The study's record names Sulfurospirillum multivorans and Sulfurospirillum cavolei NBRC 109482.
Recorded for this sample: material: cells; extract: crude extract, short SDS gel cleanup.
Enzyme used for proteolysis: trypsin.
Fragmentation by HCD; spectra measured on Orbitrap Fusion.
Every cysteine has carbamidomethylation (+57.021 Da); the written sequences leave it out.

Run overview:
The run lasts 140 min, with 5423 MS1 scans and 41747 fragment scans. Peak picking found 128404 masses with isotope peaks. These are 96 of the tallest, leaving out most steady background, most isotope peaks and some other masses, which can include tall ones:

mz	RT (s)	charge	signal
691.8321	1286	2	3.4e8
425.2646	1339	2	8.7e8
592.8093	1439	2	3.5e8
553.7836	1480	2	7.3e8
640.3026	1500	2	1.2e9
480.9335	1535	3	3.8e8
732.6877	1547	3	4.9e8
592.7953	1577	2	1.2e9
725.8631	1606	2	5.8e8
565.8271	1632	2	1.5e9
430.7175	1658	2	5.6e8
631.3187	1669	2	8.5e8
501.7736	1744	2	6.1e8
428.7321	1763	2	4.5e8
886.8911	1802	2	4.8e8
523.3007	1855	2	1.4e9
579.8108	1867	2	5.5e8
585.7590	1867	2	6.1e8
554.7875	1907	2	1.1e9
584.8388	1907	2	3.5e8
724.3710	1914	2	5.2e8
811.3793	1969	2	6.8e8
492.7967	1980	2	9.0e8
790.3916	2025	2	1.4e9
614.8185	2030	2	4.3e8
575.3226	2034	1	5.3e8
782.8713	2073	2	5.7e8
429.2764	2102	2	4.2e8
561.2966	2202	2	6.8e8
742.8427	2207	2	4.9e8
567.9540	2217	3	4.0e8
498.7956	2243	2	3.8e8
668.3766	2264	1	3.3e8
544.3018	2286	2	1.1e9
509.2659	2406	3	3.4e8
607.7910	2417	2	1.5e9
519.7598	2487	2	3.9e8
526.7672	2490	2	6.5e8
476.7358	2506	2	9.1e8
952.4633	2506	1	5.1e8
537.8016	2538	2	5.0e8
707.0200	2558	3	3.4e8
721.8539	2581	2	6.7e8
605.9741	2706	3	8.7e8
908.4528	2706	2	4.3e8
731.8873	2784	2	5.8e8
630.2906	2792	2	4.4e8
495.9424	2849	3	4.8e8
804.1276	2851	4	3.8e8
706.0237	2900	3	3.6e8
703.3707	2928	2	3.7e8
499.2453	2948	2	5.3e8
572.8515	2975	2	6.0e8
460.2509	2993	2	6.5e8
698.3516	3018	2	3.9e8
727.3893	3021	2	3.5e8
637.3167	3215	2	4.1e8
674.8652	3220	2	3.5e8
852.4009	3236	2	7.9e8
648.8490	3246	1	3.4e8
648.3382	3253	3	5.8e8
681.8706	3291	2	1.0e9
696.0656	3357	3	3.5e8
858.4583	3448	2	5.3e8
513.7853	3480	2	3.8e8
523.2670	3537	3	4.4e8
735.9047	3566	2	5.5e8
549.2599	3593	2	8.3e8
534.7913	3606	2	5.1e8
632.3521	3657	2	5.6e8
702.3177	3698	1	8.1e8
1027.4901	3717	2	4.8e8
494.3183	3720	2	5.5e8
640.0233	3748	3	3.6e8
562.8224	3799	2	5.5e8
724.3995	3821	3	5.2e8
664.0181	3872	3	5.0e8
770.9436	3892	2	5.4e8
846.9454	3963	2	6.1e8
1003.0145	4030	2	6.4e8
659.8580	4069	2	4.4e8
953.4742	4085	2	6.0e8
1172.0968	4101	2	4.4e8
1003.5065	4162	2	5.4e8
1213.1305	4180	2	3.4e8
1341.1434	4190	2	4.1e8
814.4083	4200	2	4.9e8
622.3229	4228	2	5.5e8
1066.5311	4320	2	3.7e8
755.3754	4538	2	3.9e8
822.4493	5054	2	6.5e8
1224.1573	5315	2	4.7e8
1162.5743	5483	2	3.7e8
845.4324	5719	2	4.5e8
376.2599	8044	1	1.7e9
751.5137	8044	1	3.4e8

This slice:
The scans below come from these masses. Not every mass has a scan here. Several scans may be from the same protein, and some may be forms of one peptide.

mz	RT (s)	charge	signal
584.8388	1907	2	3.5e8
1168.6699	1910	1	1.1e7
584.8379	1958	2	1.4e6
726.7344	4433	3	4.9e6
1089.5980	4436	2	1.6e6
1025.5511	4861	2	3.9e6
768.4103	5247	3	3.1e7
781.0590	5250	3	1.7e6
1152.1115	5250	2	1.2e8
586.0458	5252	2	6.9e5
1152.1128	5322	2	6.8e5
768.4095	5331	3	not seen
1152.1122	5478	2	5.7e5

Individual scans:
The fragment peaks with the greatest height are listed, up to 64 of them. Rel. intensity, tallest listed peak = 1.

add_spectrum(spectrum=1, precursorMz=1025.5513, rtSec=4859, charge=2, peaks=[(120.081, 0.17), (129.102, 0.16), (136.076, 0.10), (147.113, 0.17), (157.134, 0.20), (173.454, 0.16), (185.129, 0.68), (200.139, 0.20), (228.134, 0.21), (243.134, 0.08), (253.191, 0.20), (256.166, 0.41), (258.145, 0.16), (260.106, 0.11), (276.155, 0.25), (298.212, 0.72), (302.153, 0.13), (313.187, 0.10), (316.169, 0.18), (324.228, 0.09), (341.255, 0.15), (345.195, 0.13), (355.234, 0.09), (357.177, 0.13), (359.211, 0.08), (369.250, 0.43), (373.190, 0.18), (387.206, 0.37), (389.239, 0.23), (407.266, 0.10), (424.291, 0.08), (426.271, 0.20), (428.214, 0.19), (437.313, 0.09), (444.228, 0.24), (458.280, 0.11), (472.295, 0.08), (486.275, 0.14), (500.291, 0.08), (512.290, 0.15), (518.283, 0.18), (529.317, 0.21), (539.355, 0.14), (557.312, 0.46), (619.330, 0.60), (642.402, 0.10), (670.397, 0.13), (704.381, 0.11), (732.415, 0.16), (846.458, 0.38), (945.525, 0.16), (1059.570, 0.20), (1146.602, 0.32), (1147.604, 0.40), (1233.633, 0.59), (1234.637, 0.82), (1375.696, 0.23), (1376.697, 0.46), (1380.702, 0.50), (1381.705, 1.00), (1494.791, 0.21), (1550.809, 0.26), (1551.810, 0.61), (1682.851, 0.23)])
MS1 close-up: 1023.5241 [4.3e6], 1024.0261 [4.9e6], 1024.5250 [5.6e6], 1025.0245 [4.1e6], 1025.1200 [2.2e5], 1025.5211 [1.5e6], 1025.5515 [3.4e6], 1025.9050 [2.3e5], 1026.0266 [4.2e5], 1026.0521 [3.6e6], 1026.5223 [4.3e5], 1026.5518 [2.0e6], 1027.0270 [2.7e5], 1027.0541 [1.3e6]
Peak assignments: 120.081 -> immonium F, 129.102 -> y1-H2O, 147.113 -> y1, 157.134 -> a2, 185.129 -> b2, 200.139 -> int(NI-CO), 228.134 -> int(NI), 243.134 -> int(EI), 256.166 -> int(ALA), 258.145 -> y2-H2O, 260.106 -> int(AMG), 276.155 -> y2, 298.212 -> b3, 302.153 -> int(MGL), 316.169 -> int(LAM), 341.255 -> a4, 369.250 -> b4, 373.190 -> int(LAMG), 387.206 -> int(ALAM), 389.239 -> y3, 472.295 -> a5, 500.291 -> b5, 518.283 -> y4, 529.317 -> a6, 557.312 -> b6, 619.330 -> y5, 642.402 -> a7, 670.397 -> b7, 732.415 -> y6, 846.458 -> y7, 945.525 -> y8, 1059.570 -> y9, 1146.602 -> y10, 1147.604 -> y10 M+1, 1233.633 -> y11, 1234.637 -> y11 M+1, 1380.702 -> y12, 1550.809 -> y14
Match: IALAMGLFSSNVNITEIEK (firm)
From: Phosphate acetyltransferase (pta, A0AA86DY27)

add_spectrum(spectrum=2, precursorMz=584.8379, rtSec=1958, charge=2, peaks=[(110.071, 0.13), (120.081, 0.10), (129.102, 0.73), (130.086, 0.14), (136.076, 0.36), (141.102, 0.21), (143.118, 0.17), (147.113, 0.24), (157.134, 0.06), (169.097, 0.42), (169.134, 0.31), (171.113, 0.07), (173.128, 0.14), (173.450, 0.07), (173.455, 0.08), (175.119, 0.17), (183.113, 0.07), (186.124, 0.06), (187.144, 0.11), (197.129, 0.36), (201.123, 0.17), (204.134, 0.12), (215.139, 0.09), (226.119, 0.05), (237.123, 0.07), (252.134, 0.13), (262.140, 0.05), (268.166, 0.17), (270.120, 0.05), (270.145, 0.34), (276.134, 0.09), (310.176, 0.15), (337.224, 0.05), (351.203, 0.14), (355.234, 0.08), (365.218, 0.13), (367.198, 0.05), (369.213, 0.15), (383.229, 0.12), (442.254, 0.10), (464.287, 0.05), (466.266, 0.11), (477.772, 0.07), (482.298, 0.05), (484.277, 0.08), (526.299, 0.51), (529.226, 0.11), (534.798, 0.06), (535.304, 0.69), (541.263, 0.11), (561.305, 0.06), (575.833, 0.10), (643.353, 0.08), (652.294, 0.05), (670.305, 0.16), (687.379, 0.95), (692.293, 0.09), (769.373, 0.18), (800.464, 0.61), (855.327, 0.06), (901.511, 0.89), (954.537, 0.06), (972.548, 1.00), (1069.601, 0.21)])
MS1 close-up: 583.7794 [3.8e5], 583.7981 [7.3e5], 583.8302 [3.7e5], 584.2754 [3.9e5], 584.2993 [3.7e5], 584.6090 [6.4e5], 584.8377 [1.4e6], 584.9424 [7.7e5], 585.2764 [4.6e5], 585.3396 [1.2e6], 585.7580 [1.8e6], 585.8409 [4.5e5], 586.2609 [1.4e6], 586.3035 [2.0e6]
Peak assignments: 141.102 -> int(PA-CO), 169.097 -> int(PA), 169.134 -> a2, 175.119 -> y1, 187.144 -> int(TI-CO), 197.129 -> b2, 215.139 -> int(TI), 226.119 -> int(PQ), 252.134 -> int(PAT-H2O), 268.166 -> b3, 270.145 -> int(PAT), 351.203 -> b4-H2O, 369.213 -> b4, 383.229 -> int(PATI), 442.254 -> y8-H2O 2+, 464.287 -> b5-H2O, 477.772 -> y9-H2O 2+, 482.298 -> b5, 484.277 -> int(PATIT), 526.299 -> y10-H2O 2+, 535.304 -> y10 2+, 575.833 -> p-H2O 2+, 687.379 -> y6, 800.464 -> y7, 901.511 -> y8, 954.537 -> y9-H2O, 972.548 -> y9, 1069.601 -> y10
Match: VPATITPQSVR (firm)
From: Phosphate acetyltransferase (pta, A0AA86DY27)

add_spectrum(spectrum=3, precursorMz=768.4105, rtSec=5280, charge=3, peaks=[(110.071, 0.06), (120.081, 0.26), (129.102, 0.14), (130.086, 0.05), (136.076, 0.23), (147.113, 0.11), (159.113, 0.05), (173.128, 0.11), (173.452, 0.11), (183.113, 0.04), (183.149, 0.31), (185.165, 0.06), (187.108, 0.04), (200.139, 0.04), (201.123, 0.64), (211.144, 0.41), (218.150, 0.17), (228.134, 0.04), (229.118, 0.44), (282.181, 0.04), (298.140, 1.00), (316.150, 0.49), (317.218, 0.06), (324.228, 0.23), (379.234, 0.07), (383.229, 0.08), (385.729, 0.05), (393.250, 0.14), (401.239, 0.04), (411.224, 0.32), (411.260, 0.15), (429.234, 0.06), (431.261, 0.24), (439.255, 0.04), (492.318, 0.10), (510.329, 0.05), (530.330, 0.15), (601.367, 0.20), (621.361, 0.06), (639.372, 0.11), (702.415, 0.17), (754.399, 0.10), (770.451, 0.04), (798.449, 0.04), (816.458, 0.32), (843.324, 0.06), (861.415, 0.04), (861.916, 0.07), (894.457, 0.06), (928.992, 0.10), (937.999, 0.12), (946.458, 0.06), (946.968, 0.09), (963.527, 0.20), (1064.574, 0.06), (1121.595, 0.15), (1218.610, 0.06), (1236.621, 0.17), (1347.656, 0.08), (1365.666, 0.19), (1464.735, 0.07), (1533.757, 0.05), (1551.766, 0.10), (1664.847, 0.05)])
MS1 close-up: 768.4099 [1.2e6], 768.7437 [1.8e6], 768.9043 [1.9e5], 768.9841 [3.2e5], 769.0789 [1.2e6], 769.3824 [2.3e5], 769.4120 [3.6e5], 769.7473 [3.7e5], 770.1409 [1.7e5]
Peak assignments: 120.081 -> immonium F, 129.102 -> y1-H2O, 130.086 -> y1-NH3, 147.113 -> y1, 159.113 -> y3 2+, 183.149 -> int(IP-CO), 187.108 -> int(SV), 200.139 -> y2-H2O, 201.123 -> a2, 211.144 -> int(IP), 218.150 -> y2, 229.118 -> b2, 298.140 -> b3-H2O, 316.150 -> b3, 317.218 -> y3, 324.228 -> int(IPI), 401.239 -> a4, 411.224 -> b4-H2O, 411.260 -> int(LSIP), 429.234 -> b4, 431.261 -> y4, 510.329 -> int(PILSV), 530.330 -> y5, 601.367 -> y6, 621.361 -> b6-H2O, 639.372 -> b6, 702.415 -> y7, 798.449 -> y8-H2O, 816.458 -> y8, 928.992 -> y18-H2O 2+, 937.999 -> y18 2+, 963.527 -> y9, 1064.574 -> y10, 1121.595 -> y11, 1218.610 -> y12-H2O, 1236.621 -> y12, 1347.656 -> y13-H2O, 1365.666 -> y13, 1464.735 -> y14, 1533.757 -> y15-H2O, 1551.766 -> y15, 1664.847 -> y16
Match: DLSIPILSVEDGTFNTAVNVAK (firm)
From: Phosphate acetyltransferase (pta, A0AA86DY27)

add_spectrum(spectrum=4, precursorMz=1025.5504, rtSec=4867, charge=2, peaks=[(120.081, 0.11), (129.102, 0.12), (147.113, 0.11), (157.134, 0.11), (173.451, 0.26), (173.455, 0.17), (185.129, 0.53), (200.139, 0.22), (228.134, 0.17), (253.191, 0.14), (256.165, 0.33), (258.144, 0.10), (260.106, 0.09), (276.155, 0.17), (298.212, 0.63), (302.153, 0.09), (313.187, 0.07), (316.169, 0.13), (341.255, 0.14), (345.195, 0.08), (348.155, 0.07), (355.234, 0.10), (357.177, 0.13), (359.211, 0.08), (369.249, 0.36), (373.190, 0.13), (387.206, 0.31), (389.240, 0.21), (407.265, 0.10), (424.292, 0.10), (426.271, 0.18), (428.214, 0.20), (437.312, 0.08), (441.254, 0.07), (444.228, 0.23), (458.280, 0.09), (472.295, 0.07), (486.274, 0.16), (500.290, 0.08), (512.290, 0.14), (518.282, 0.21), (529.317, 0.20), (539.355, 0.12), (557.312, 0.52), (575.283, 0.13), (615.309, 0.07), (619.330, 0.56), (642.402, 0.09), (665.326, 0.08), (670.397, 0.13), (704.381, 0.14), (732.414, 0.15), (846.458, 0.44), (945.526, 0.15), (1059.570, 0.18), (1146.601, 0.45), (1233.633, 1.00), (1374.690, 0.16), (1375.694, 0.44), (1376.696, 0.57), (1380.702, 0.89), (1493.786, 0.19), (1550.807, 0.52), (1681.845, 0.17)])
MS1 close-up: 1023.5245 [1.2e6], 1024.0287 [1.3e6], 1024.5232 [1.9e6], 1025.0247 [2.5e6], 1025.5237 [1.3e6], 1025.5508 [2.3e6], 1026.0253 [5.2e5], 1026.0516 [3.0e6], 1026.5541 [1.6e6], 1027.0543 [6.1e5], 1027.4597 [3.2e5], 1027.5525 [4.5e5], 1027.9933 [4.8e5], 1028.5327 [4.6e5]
Same precursor as scan 1 and at about the same time. Recurring here: scan 1's y6, y7, y8, y9, y10, y11, y12 and y14.
Peak assignments: 120.081 -> immonium F, 129.102 -> y1-H2O, 147.113 -> y1, 157.134 -> a2, 185.129 -> b2, 200.139 -> int(NI-CO), 228.134 -> int(NI), 256.165 -> int(ALA), 258.144 -> y2-H2O, 260.106 -> int(AMG), 276.155 -> y2, 298.212 -> b3, 302.153 -> int(MGL), 316.169 -> int(LAM), 341.255 -> a4, 369.249 -> b4, 373.190 -> int(LAMG), 387.206 -> int(ALAM), 389.240 -> y3, 472.295 -> a5, 500.290 -> b5, 518.282 -> y4, 529.317 -> a6, 557.312 -> b6, 619.330 -> y5, 642.402 -> a7, 670.397 -> b7, 732.414 -> y6, 846.458 -> y7, 945.526 -> y8, 1059.570 -> y9, 1146.601 -> y10, 1233.633 -> y11, 1380.702 -> y12, 1493.786 -> y13, 1550.807 -> y14, 1681.845 -> y15
Match: IALAMGLFSSNVNITEIEK (firm)
From: Phosphate acetyltransferase (pta, A0AA86DY27)

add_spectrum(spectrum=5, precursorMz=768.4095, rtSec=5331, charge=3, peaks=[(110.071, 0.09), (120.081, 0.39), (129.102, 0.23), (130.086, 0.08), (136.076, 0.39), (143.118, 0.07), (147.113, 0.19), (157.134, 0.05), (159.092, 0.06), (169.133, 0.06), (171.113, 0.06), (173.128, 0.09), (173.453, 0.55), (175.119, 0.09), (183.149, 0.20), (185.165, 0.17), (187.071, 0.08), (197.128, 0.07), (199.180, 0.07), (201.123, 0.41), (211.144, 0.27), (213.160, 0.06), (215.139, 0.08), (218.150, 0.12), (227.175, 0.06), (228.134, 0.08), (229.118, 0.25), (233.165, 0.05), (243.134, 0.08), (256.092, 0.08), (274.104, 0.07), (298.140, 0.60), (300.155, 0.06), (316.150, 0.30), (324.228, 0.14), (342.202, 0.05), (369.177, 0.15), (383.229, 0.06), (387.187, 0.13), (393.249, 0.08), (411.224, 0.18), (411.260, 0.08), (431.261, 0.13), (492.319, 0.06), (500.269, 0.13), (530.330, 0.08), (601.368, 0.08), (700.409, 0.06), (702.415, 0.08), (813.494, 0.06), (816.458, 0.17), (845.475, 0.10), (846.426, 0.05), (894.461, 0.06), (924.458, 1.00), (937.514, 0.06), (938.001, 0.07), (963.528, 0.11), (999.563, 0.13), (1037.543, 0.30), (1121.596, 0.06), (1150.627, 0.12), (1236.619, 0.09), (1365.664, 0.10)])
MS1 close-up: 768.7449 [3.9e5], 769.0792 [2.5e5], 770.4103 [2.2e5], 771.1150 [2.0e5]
Same precursor as scan 3. Shared peaks include that scan's y6, y7, y8, y9, y11, y12, y13 and y18 2+.
Peak assignments: 120.081 -> immonium F, 129.102 -> y1-H2O, 130.086 -> y1-NH3, 147.113 -> y1, 201.123 -> a2, 218.150 -> y2, 229.118 -> b2, 298.140 -> b3-H2O, 316.150 -> b3, 324.228 -> int(IPI), 411.224 -> b4-H2O, 411.260 -> int(LSIP), 431.261 -> y4, 530.330 -> y5, 601.368 -> y6, 702.415 -> y7, 816.458 -> y8, 938.001 -> y18 2+, 963.528 -> y9, 1121.596 -> y11, 1236.619 -> y12, 1365.664 -> y13
Match: DLSIPILSVEDGTFNTAVNVAK (firm)
From: Phosphate acetyltransferase (pta, A0AA86DY27)
Looks chimeric with: DASLLLPFATFADR [z=2] - 175.119 -> y1, 187.071 -> b2, 274.104 -> b3, 387.187 -> b4, 500.269 -> b5, 924.458 -> y8, 1037.543 -> y9, 1150.627 -> y10

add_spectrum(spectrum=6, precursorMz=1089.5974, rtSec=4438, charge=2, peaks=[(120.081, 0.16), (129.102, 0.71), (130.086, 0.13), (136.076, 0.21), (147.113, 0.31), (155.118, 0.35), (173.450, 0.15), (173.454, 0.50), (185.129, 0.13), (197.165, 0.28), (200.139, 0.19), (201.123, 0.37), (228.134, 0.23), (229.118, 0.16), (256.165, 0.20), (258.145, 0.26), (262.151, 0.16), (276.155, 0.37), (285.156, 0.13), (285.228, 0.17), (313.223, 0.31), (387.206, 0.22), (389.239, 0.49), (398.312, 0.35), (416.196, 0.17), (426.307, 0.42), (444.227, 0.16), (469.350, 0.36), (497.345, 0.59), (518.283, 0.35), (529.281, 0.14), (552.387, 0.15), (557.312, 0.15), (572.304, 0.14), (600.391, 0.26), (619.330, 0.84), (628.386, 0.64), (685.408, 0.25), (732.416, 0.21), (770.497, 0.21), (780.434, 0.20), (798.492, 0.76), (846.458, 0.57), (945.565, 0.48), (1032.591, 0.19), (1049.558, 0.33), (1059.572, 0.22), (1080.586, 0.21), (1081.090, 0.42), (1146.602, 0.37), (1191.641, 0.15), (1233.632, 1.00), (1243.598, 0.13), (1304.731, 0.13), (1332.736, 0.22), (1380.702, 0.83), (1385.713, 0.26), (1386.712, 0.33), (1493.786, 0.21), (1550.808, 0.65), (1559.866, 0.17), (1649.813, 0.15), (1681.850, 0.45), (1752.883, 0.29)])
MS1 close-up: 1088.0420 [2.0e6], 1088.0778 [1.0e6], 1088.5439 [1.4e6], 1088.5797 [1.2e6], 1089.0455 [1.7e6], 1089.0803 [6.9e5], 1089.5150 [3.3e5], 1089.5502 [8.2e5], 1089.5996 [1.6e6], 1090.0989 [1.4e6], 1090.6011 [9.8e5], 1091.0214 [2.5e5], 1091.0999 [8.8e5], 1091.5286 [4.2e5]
Relative to scan 1, the neutral mass is about 128.09 Da heavier. The peaks in common include scan 1's y5, y6, y7, y9, y10, y11, y12 and y14. Shifted by that mass: that scan's b2 to 313.223 (b3 here), b3 to 426.307 (b4 here), b4 to 497.345 (b5 here), b5 to 628.386 (b6 here), b6 to 685.408 (b7 here).
Peak assignments: 120.081 -> immonium F, 129.102 -> y1-H2O, 130.086 -> y1-NH3, 147.113 -> y1, 185.129 -> int(IA), 200.139 -> int(NI-CO), 228.134 -> int(NI), 256.165 -> int(ALA), 258.145 -> y2-H2O, 276.155 -> y2, 285.228 -> a3, 313.223 -> b3, 387.206 -> int(ALAM), 389.239 -> y3, 398.312 -> a4, 426.307 -> b4, 469.350 -> a5, 497.345 -> b5, 518.283 -> y4, 600.391 -> a6, 619.330 -> y5, 628.386 -> b6, 685.408 -> b7, 732.416 -> y6, 770.497 -> a8, 780.434 -> b15 2+, 798.492 -> b8, 846.458 -> y7, 945.565 -> b9, 1032.591 -> b10, 1059.572 -> y9, 1080.586 -> p-H2O 2+, 1081.090 -> p-NH3 2+, 1146.602 -> y10, 1233.632 -> y11, 1332.736 -> b13, 1380.702 -> y12, 1493.786 -> y13, 1550.808 -> y14, 1559.866 -> b15, 1681.850 -> y15, 1752.883 -> y16
Match: KIALAMGLFSSNVNITEIEK (firm)
From: Phosphate acetyltransferase (pta, A0AA86DY27)

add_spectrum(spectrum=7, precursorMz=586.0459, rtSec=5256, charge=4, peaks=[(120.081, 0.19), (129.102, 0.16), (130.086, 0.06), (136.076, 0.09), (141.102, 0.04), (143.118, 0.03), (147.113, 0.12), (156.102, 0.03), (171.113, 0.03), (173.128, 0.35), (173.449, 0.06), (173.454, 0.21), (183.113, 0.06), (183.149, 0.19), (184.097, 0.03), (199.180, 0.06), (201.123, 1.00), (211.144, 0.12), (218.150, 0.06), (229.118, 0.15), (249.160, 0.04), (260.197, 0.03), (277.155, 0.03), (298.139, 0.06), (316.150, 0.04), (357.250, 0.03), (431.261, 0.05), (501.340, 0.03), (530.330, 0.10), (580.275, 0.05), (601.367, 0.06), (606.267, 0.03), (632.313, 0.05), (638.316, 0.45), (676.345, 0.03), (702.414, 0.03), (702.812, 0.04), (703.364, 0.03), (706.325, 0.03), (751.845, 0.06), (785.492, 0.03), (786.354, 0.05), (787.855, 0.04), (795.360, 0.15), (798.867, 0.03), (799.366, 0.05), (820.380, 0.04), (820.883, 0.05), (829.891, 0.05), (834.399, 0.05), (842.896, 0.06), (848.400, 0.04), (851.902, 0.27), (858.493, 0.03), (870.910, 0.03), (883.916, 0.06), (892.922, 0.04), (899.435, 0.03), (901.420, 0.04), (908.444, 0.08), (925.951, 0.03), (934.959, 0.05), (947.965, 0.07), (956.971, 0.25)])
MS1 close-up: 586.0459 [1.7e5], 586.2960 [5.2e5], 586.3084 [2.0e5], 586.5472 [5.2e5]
Compared with scan 3, this peptide measures about 37.94 Da heavier. The peaks in common include that scan's b2, b3, y1, y2, y4, y5, y6 and y7. Moved by the same mass, divided by the ion's charge: scan 3's y18 2+ to 956.971.
Peak assignments: 120.081 -> immonium F, 129.102 -> y1-H2O, 130.086 -> y1-NH3, 143.118 -> int(AV-CO), 147.113 -> y1, 171.113 -> int(AV), 183.149 -> int(IP-CO), 201.123 -> a2, 211.144 -> int(IP), 218.150 -> y2, 229.118 -> b2, 298.139 -> b3-H2O, 316.150 -> b3, 431.261 -> y4, 530.330 -> y5, 601.367 -> y6, 702.414 -> y7, 751.845 -> y14 2+, 786.354 -> y15-H2O 2+, 795.360 -> y15 2+, 842.896 -> y16-H2O 2+, 851.902 -> y16 2+, 899.435 -> y17-H2O 2+, 908.444 -> y17 2+, 947.965 -> y18-H2O 2+, 956.971 -> y18 2+
Match: DLSIPILSVEDGTFNTAVNVAK + a calcium ion in place of two protons (+37.947 Da) (site open) (good)
From: Phosphate acetyltransferase (pta, A0AA86DY27)

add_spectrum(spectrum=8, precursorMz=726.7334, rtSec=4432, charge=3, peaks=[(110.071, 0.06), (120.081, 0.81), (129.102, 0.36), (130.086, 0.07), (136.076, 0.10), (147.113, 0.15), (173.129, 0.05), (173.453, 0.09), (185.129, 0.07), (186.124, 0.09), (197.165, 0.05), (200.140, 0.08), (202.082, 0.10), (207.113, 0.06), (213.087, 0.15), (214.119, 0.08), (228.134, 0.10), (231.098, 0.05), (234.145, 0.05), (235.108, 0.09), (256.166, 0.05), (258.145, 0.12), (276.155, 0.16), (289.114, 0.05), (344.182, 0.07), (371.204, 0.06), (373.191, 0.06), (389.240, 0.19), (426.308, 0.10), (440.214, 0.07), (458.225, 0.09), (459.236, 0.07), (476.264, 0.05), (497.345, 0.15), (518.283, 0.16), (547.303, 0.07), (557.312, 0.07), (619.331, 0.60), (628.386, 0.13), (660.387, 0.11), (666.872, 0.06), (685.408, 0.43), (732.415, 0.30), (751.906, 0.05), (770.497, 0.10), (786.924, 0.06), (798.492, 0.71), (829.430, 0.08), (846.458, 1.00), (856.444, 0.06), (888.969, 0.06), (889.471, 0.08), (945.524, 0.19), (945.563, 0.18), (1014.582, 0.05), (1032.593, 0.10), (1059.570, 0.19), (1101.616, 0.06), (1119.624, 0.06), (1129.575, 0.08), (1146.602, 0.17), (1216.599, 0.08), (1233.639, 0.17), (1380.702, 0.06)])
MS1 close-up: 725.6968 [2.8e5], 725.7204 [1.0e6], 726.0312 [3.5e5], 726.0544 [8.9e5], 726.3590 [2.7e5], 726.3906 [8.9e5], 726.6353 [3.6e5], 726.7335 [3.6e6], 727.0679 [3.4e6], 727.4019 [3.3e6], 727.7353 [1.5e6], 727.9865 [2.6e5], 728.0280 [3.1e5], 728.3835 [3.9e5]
Same neutral mass as scan 6, at another charge and at about the same time. Recurring here: that scan's y4, y5, y6, y7, y9, y10, y11 and y12.
Peak assignments: 120.081 -> immonium F, 129.102 -> y1-H2O, 130.086 -> y1-NH3, 147.113 -> y1, 185.129 -> int(IA), 186.124 -> int(NV-CO), 200.140 -> int(NI-CO), 202.082 -> int(SN), 207.113 -> int(FS-CO), 213.087 -> int(TE-H2O), 214.119 -> int(NV), 228.134 -> int(NI), 231.098 -> int(TE), 235.108 -> int(FS), 256.166 -> int(ALA), 258.145 -> y2-H2O, 276.155 -> y2, 289.114 -> int(SSN), 344.182 -> int(ITE), 373.191 -> int(LAMG), 389.240 -> y3, 426.308 -> b4, 458.225 -> int(NITE), 497.345 -> b5, 518.283 -> y4, 619.331 -> y5, 628.386 -> b6, 666.872 -> b13 2+, 685.408 -> b7, 732.415 -> y6, 770.497 -> a8, 798.492 -> b8, 829.430 -> y7-NH3, 846.458 -> y7, 945.524 -> y8, 945.563 -> b9, 1014.582 -> b10-H2O, 1032.593 -> b10, 1059.570 -> y9, 1101.616 -> b11-H2O, 1119.624 -> b11, 1129.575 -> y10-NH3, 1146.602 -> y10, 1216.599 -> y11-NH3, 1233.639 -> y11, 1380.702 -> y12
Match: KIALAMGLFSSNVNITEIEK (firm)
From: Phosphate acetyltransferase (pta, A0AA86DY27)

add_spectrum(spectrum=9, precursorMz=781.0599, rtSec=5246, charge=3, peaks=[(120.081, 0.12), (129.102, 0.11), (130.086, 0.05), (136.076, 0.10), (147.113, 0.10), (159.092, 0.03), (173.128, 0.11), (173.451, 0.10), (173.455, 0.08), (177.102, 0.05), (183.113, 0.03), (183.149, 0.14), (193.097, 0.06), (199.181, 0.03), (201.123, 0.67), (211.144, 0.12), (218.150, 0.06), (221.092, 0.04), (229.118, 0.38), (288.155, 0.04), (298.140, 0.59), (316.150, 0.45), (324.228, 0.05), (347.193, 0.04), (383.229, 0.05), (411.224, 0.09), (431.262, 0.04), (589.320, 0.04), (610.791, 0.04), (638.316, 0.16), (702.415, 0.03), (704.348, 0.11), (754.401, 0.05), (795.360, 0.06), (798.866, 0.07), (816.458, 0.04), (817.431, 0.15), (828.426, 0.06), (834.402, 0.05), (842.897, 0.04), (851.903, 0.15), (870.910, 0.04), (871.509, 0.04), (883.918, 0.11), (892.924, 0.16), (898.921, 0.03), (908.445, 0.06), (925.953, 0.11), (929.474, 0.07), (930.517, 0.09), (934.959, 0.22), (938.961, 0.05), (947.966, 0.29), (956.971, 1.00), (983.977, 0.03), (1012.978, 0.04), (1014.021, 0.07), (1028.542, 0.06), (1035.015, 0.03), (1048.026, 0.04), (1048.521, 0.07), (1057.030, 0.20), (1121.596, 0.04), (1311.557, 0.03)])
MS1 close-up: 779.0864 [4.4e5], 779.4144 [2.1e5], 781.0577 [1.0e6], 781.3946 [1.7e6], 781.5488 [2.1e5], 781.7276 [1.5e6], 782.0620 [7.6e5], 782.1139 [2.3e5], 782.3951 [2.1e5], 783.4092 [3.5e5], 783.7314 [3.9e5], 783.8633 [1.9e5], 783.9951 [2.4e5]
Same neutral mass as scan 7, at another charge and at about the same time. Shared peaks include scan 7's y1, y2, y4, y7, y15 2+, y16 2+, y17 2+ and y18 2+.
Peak assignments: 120.081 -> immonium F, 129.102 -> y1-H2O, 130.086 -> y1-NH3, 147.113 -> y1, 183.149 -> int(IP-CO), 201.123 -> a2, 211.144 -> int(IP), 218.150 -> y2, 229.118 -> b2, 288.155 -> a3, 298.140 -> b3-H2O, 316.150 -> b3, 324.228 -> int(IPI), 411.224 -> b4-H2O, 431.262 -> y4, 702.415 -> y7, 795.360 -> y15 2+, 816.458 -> y8, 842.897 -> y16-H2O 2+, 851.903 -> y16 2+, 908.445 -> y17 2+, 947.966 -> y18-H2O 2+, 956.971 -> y18 2+, 1048.026 -> y20-H2O 2+, 1048.521 -> y20-NH3 2+, 1057.030 -> y20 2+, 1121.596 -> y11
Match: DLSIPILSVEDGTFNTAVNVAK, carrying a calcium ion in place of two protons (+37.947 Da) at an undetermined site (good)
From: Phosphate acetyltransferase (pta, A0AA86DY27)

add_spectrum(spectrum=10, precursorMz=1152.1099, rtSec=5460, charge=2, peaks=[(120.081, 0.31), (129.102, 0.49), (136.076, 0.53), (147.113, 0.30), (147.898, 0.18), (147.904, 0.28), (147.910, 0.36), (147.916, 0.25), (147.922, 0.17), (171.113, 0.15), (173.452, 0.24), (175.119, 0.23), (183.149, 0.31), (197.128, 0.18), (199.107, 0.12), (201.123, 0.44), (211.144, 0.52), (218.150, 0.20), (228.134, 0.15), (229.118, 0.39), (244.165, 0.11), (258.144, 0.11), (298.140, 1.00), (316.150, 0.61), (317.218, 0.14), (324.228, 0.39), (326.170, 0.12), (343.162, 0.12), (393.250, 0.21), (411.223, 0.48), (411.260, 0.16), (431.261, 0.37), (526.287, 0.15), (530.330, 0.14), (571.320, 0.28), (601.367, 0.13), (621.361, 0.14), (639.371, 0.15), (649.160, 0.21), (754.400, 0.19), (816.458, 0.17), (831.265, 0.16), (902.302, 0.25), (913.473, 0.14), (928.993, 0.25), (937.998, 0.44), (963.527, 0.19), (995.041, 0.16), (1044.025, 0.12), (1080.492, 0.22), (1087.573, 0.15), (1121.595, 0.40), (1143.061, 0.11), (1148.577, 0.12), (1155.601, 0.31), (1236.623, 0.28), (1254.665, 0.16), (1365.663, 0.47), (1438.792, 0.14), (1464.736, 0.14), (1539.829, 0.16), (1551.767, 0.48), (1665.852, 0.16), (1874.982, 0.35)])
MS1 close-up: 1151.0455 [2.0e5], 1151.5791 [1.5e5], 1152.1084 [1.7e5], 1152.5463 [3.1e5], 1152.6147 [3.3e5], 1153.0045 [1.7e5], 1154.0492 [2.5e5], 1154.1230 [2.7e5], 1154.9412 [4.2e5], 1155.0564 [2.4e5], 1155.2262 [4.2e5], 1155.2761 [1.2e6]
Same neutral mass as scan 5, at another charge, but 2 min later. Recurring here: scan 5's y5, y6, y8, y9, y11, y12, y13 and y18 2+.
Peak assignments: 120.081 -> immonium F, 129.102 -> y1-H2O, 147.113 -> y1, 171.113 -> int(AV), 183.149 -> int(IP-CO), 201.123 -> a2, 211.144 -> int(IP), 218.150 -> y2, 229.118 -> b2, 298.140 -> b3-H2O, 316.150 -> b3, 317.218 -> y3, 324.228 -> int(IPI), 411.223 -> b4-H2O, 411.260 -> int(LSIP), 431.261 -> y4, 526.287 -> b5, 530.330 -> y5, 601.367 -> y6, 621.361 -> b6-H2O, 639.371 -> b6, 816.458 -> y8, 928.993 -> y18-H2O 2+, 937.998 -> y18 2+, 963.527 -> y9, 1121.595 -> y11, 1236.623 -> y12, 1365.663 -> y13, 1464.736 -> y14, 1551.767 -> y15, 1874.982 -> y18
Match: DLSIPILSVEDGTFNTAVNVAK (firm)
From: Phosphate acetyltransferase (pta, A0AA86DY27)

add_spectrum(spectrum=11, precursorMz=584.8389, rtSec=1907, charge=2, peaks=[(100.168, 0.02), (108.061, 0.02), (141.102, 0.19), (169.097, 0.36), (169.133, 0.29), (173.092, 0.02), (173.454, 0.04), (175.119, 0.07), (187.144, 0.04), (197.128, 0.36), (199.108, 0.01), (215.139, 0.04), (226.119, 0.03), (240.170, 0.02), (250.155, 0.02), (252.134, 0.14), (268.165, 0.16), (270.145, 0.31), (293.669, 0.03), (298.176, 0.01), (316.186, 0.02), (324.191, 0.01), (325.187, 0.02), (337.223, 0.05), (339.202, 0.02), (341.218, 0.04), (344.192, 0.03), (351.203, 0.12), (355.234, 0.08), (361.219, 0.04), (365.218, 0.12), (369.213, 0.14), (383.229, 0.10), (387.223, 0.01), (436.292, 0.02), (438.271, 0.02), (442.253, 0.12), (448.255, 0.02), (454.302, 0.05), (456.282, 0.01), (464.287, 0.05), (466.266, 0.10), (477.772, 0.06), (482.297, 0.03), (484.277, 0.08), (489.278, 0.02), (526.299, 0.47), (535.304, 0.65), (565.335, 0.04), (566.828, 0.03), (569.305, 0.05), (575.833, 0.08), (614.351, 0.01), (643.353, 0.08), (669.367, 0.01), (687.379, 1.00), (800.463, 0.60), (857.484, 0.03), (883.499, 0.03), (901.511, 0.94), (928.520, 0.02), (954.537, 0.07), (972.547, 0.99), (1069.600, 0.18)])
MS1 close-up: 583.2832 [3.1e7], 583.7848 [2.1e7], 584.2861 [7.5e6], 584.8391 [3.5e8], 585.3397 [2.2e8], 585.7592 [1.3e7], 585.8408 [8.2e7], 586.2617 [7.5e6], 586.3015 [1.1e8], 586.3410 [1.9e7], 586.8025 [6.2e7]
Same precursor as scan 2. Shared peaks include scan 2's b5, y1, y6, y7, y8, y9, y10 and y10 2+.
Peak assignments: 141.102 -> int(PA-CO), 169.097 -> int(PA), 169.133 -> a2, 173.092 -> int(AT), 175.119 -> y1, 187.144 -> int(TI-CO), 197.128 -> b2, 199.108 -> int(TP), 215.139 -> int(TI), 226.119 -> int(PQ), 240.170 -> a3, 250.155 -> b3-H2O, 252.134 -> int(PAT-H2O), 268.165 -> b3, 270.145 -> int(PAT), 293.669 -> y5 2+, 298.176 -> int(TIT-H2O), 316.186 -> int(TIT), 341.218 -> a4, 344.192 -> y6 2+, 351.203 -> b4-H2O, 361.219 -> y3, 369.213 -> b4, 383.229 -> int(PATI), 387.223 -> int(ATIT), 442.253 -> y8-H2O 2+, 454.302 -> a5, 464.287 -> b5-H2O, 477.772 -> y9-H2O 2+, 482.297 -> b5, 484.277 -> int(PATIT), 489.278 -> y4, 526.299 -> y10-H2O 2+, 535.304 -> y10 2+, 565.335 -> b6-H2O, 569.305 -> y5-NH3, 575.833 -> p-H2O 2+, 669.367 -> y6-H2O, 687.379 -> y6, 800.463 -> y7, 883.499 -> y8-H2O, 901.511 -> y8, 954.537 -> y9-H2O, 972.547 -> y9, 1069.600 -> y10
Match: VPATITPQSVR (firm)
From: Phosphate acetyltransferase (pta, A0AA86DY27)

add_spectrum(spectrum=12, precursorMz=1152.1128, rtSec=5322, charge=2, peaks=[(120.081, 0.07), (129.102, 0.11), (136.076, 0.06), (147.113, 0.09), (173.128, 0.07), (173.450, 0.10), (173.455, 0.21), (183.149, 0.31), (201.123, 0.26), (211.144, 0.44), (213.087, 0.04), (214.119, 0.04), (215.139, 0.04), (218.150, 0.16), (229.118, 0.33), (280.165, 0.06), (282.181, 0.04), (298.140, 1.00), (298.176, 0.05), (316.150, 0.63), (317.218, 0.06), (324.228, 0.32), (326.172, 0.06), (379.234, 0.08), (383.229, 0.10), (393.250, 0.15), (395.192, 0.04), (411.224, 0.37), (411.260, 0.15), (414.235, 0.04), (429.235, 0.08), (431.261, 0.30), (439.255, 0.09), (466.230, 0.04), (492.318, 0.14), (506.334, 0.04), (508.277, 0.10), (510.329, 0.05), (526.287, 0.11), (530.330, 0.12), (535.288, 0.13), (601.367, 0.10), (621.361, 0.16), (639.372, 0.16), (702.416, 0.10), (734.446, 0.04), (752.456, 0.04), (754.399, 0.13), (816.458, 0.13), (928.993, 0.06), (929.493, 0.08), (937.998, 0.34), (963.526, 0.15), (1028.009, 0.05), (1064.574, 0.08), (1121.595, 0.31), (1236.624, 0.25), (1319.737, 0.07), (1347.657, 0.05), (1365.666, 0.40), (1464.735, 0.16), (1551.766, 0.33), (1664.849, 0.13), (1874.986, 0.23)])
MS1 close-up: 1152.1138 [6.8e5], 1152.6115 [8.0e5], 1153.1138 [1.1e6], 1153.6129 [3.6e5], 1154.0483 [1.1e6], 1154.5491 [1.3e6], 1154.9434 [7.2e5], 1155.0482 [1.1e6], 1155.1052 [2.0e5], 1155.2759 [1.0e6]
The same neutral mass as scan 3, in a different charge state. Recurring here: scan 3's y10, y11, y12, y13, y14, y15, y16 and y18 2+.
Peak assignments: 120.081 -> immonium F, 129.102 -> y1-H2O, 147.113 -> y1, 183.149 -> int(IP-CO), 201.123 -> a2, 211.144 -> int(IP), 214.119 -> int(VN), 218.150 -> y2, 229.118 -> b2, 280.165 -> int(SIP-H2O), 298.140 -> b3-H2O, 298.176 -> int(SIP), 316.150 -> b3, 317.218 -> y3, 324.228 -> int(IPI), 411.224 -> b4-H2O, 411.260 -> int(LSIP), 414.235 -> y4-NH3, 429.235 -> b4, 431.261 -> y4, 508.277 -> b5-H2O, 510.329 -> int(PILSV), 526.287 -> b5, 530.330 -> y5, 601.367 -> y6, 621.361 -> b6-H2O, 639.372 -> b6, 702.416 -> y7, 734.446 -> b7-H2O, 752.456 -> b7, 816.458 -> y8, 928.993 -> y18-H2O 2+, 929.493 -> y18-NH3 2+, 937.998 -> y18 2+, 963.526 -> y9, 1064.574 -> y10, 1121.595 -> y11, 1236.624 -> y12, 1347.657 -> y13-H2O, 1365.666 -> y13, 1464.735 -> y14, 1551.766 -> y15, 1664.849 -> y16, 1874.986 -> y18
Match: DLSIPILSVEDGTFNTAVNVAK (firm)
From: Phosphate acetyltransferase (pta, A0AA86DY27)

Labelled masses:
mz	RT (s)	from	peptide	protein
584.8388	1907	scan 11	VPATITPQSVR	pta
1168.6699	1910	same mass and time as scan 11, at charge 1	VPATITPQSVR	pta
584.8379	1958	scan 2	VPATITPQSVR	pta
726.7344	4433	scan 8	KIALAMGLFSSNVNITEIEK	pta
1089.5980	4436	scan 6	KIALAMGLFSSNVNITEIEK	pta
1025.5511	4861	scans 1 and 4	IALAMGLFSSNVNITEIEK	pta
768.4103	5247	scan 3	DLSIPILSVEDGTFNTAVNVAK	pta
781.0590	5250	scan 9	DLSIPILSVEDGTFNTAVNVAK + a calcium ion in place of two protons (+37.947 Da) (site open)	pta
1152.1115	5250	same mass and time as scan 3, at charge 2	DLSIPILSVEDGTFNTAVNVAK	pta
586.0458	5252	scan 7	DLSIPILSVEDGTFNTAVNVAK with a calcium ion in place of two protons (+37.947 Da) (unlocalised)	pta
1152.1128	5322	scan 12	DLSIPILSVEDGTFNTAVNVAK	pta
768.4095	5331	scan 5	DLSIPILSVEDGTFNTAVNVAK	pta
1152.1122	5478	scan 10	DLSIPILSVEDGTFNTAVNVAK	pta

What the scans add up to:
- Scans 1, 2, 3, 4, 5, 6, 7, 8, 9, 10, 11 and 12: 4 peptides of Phosphate acetyltransferase (pta, A0AA86DY27). These scans cover residues 307-359 of its 702 residues.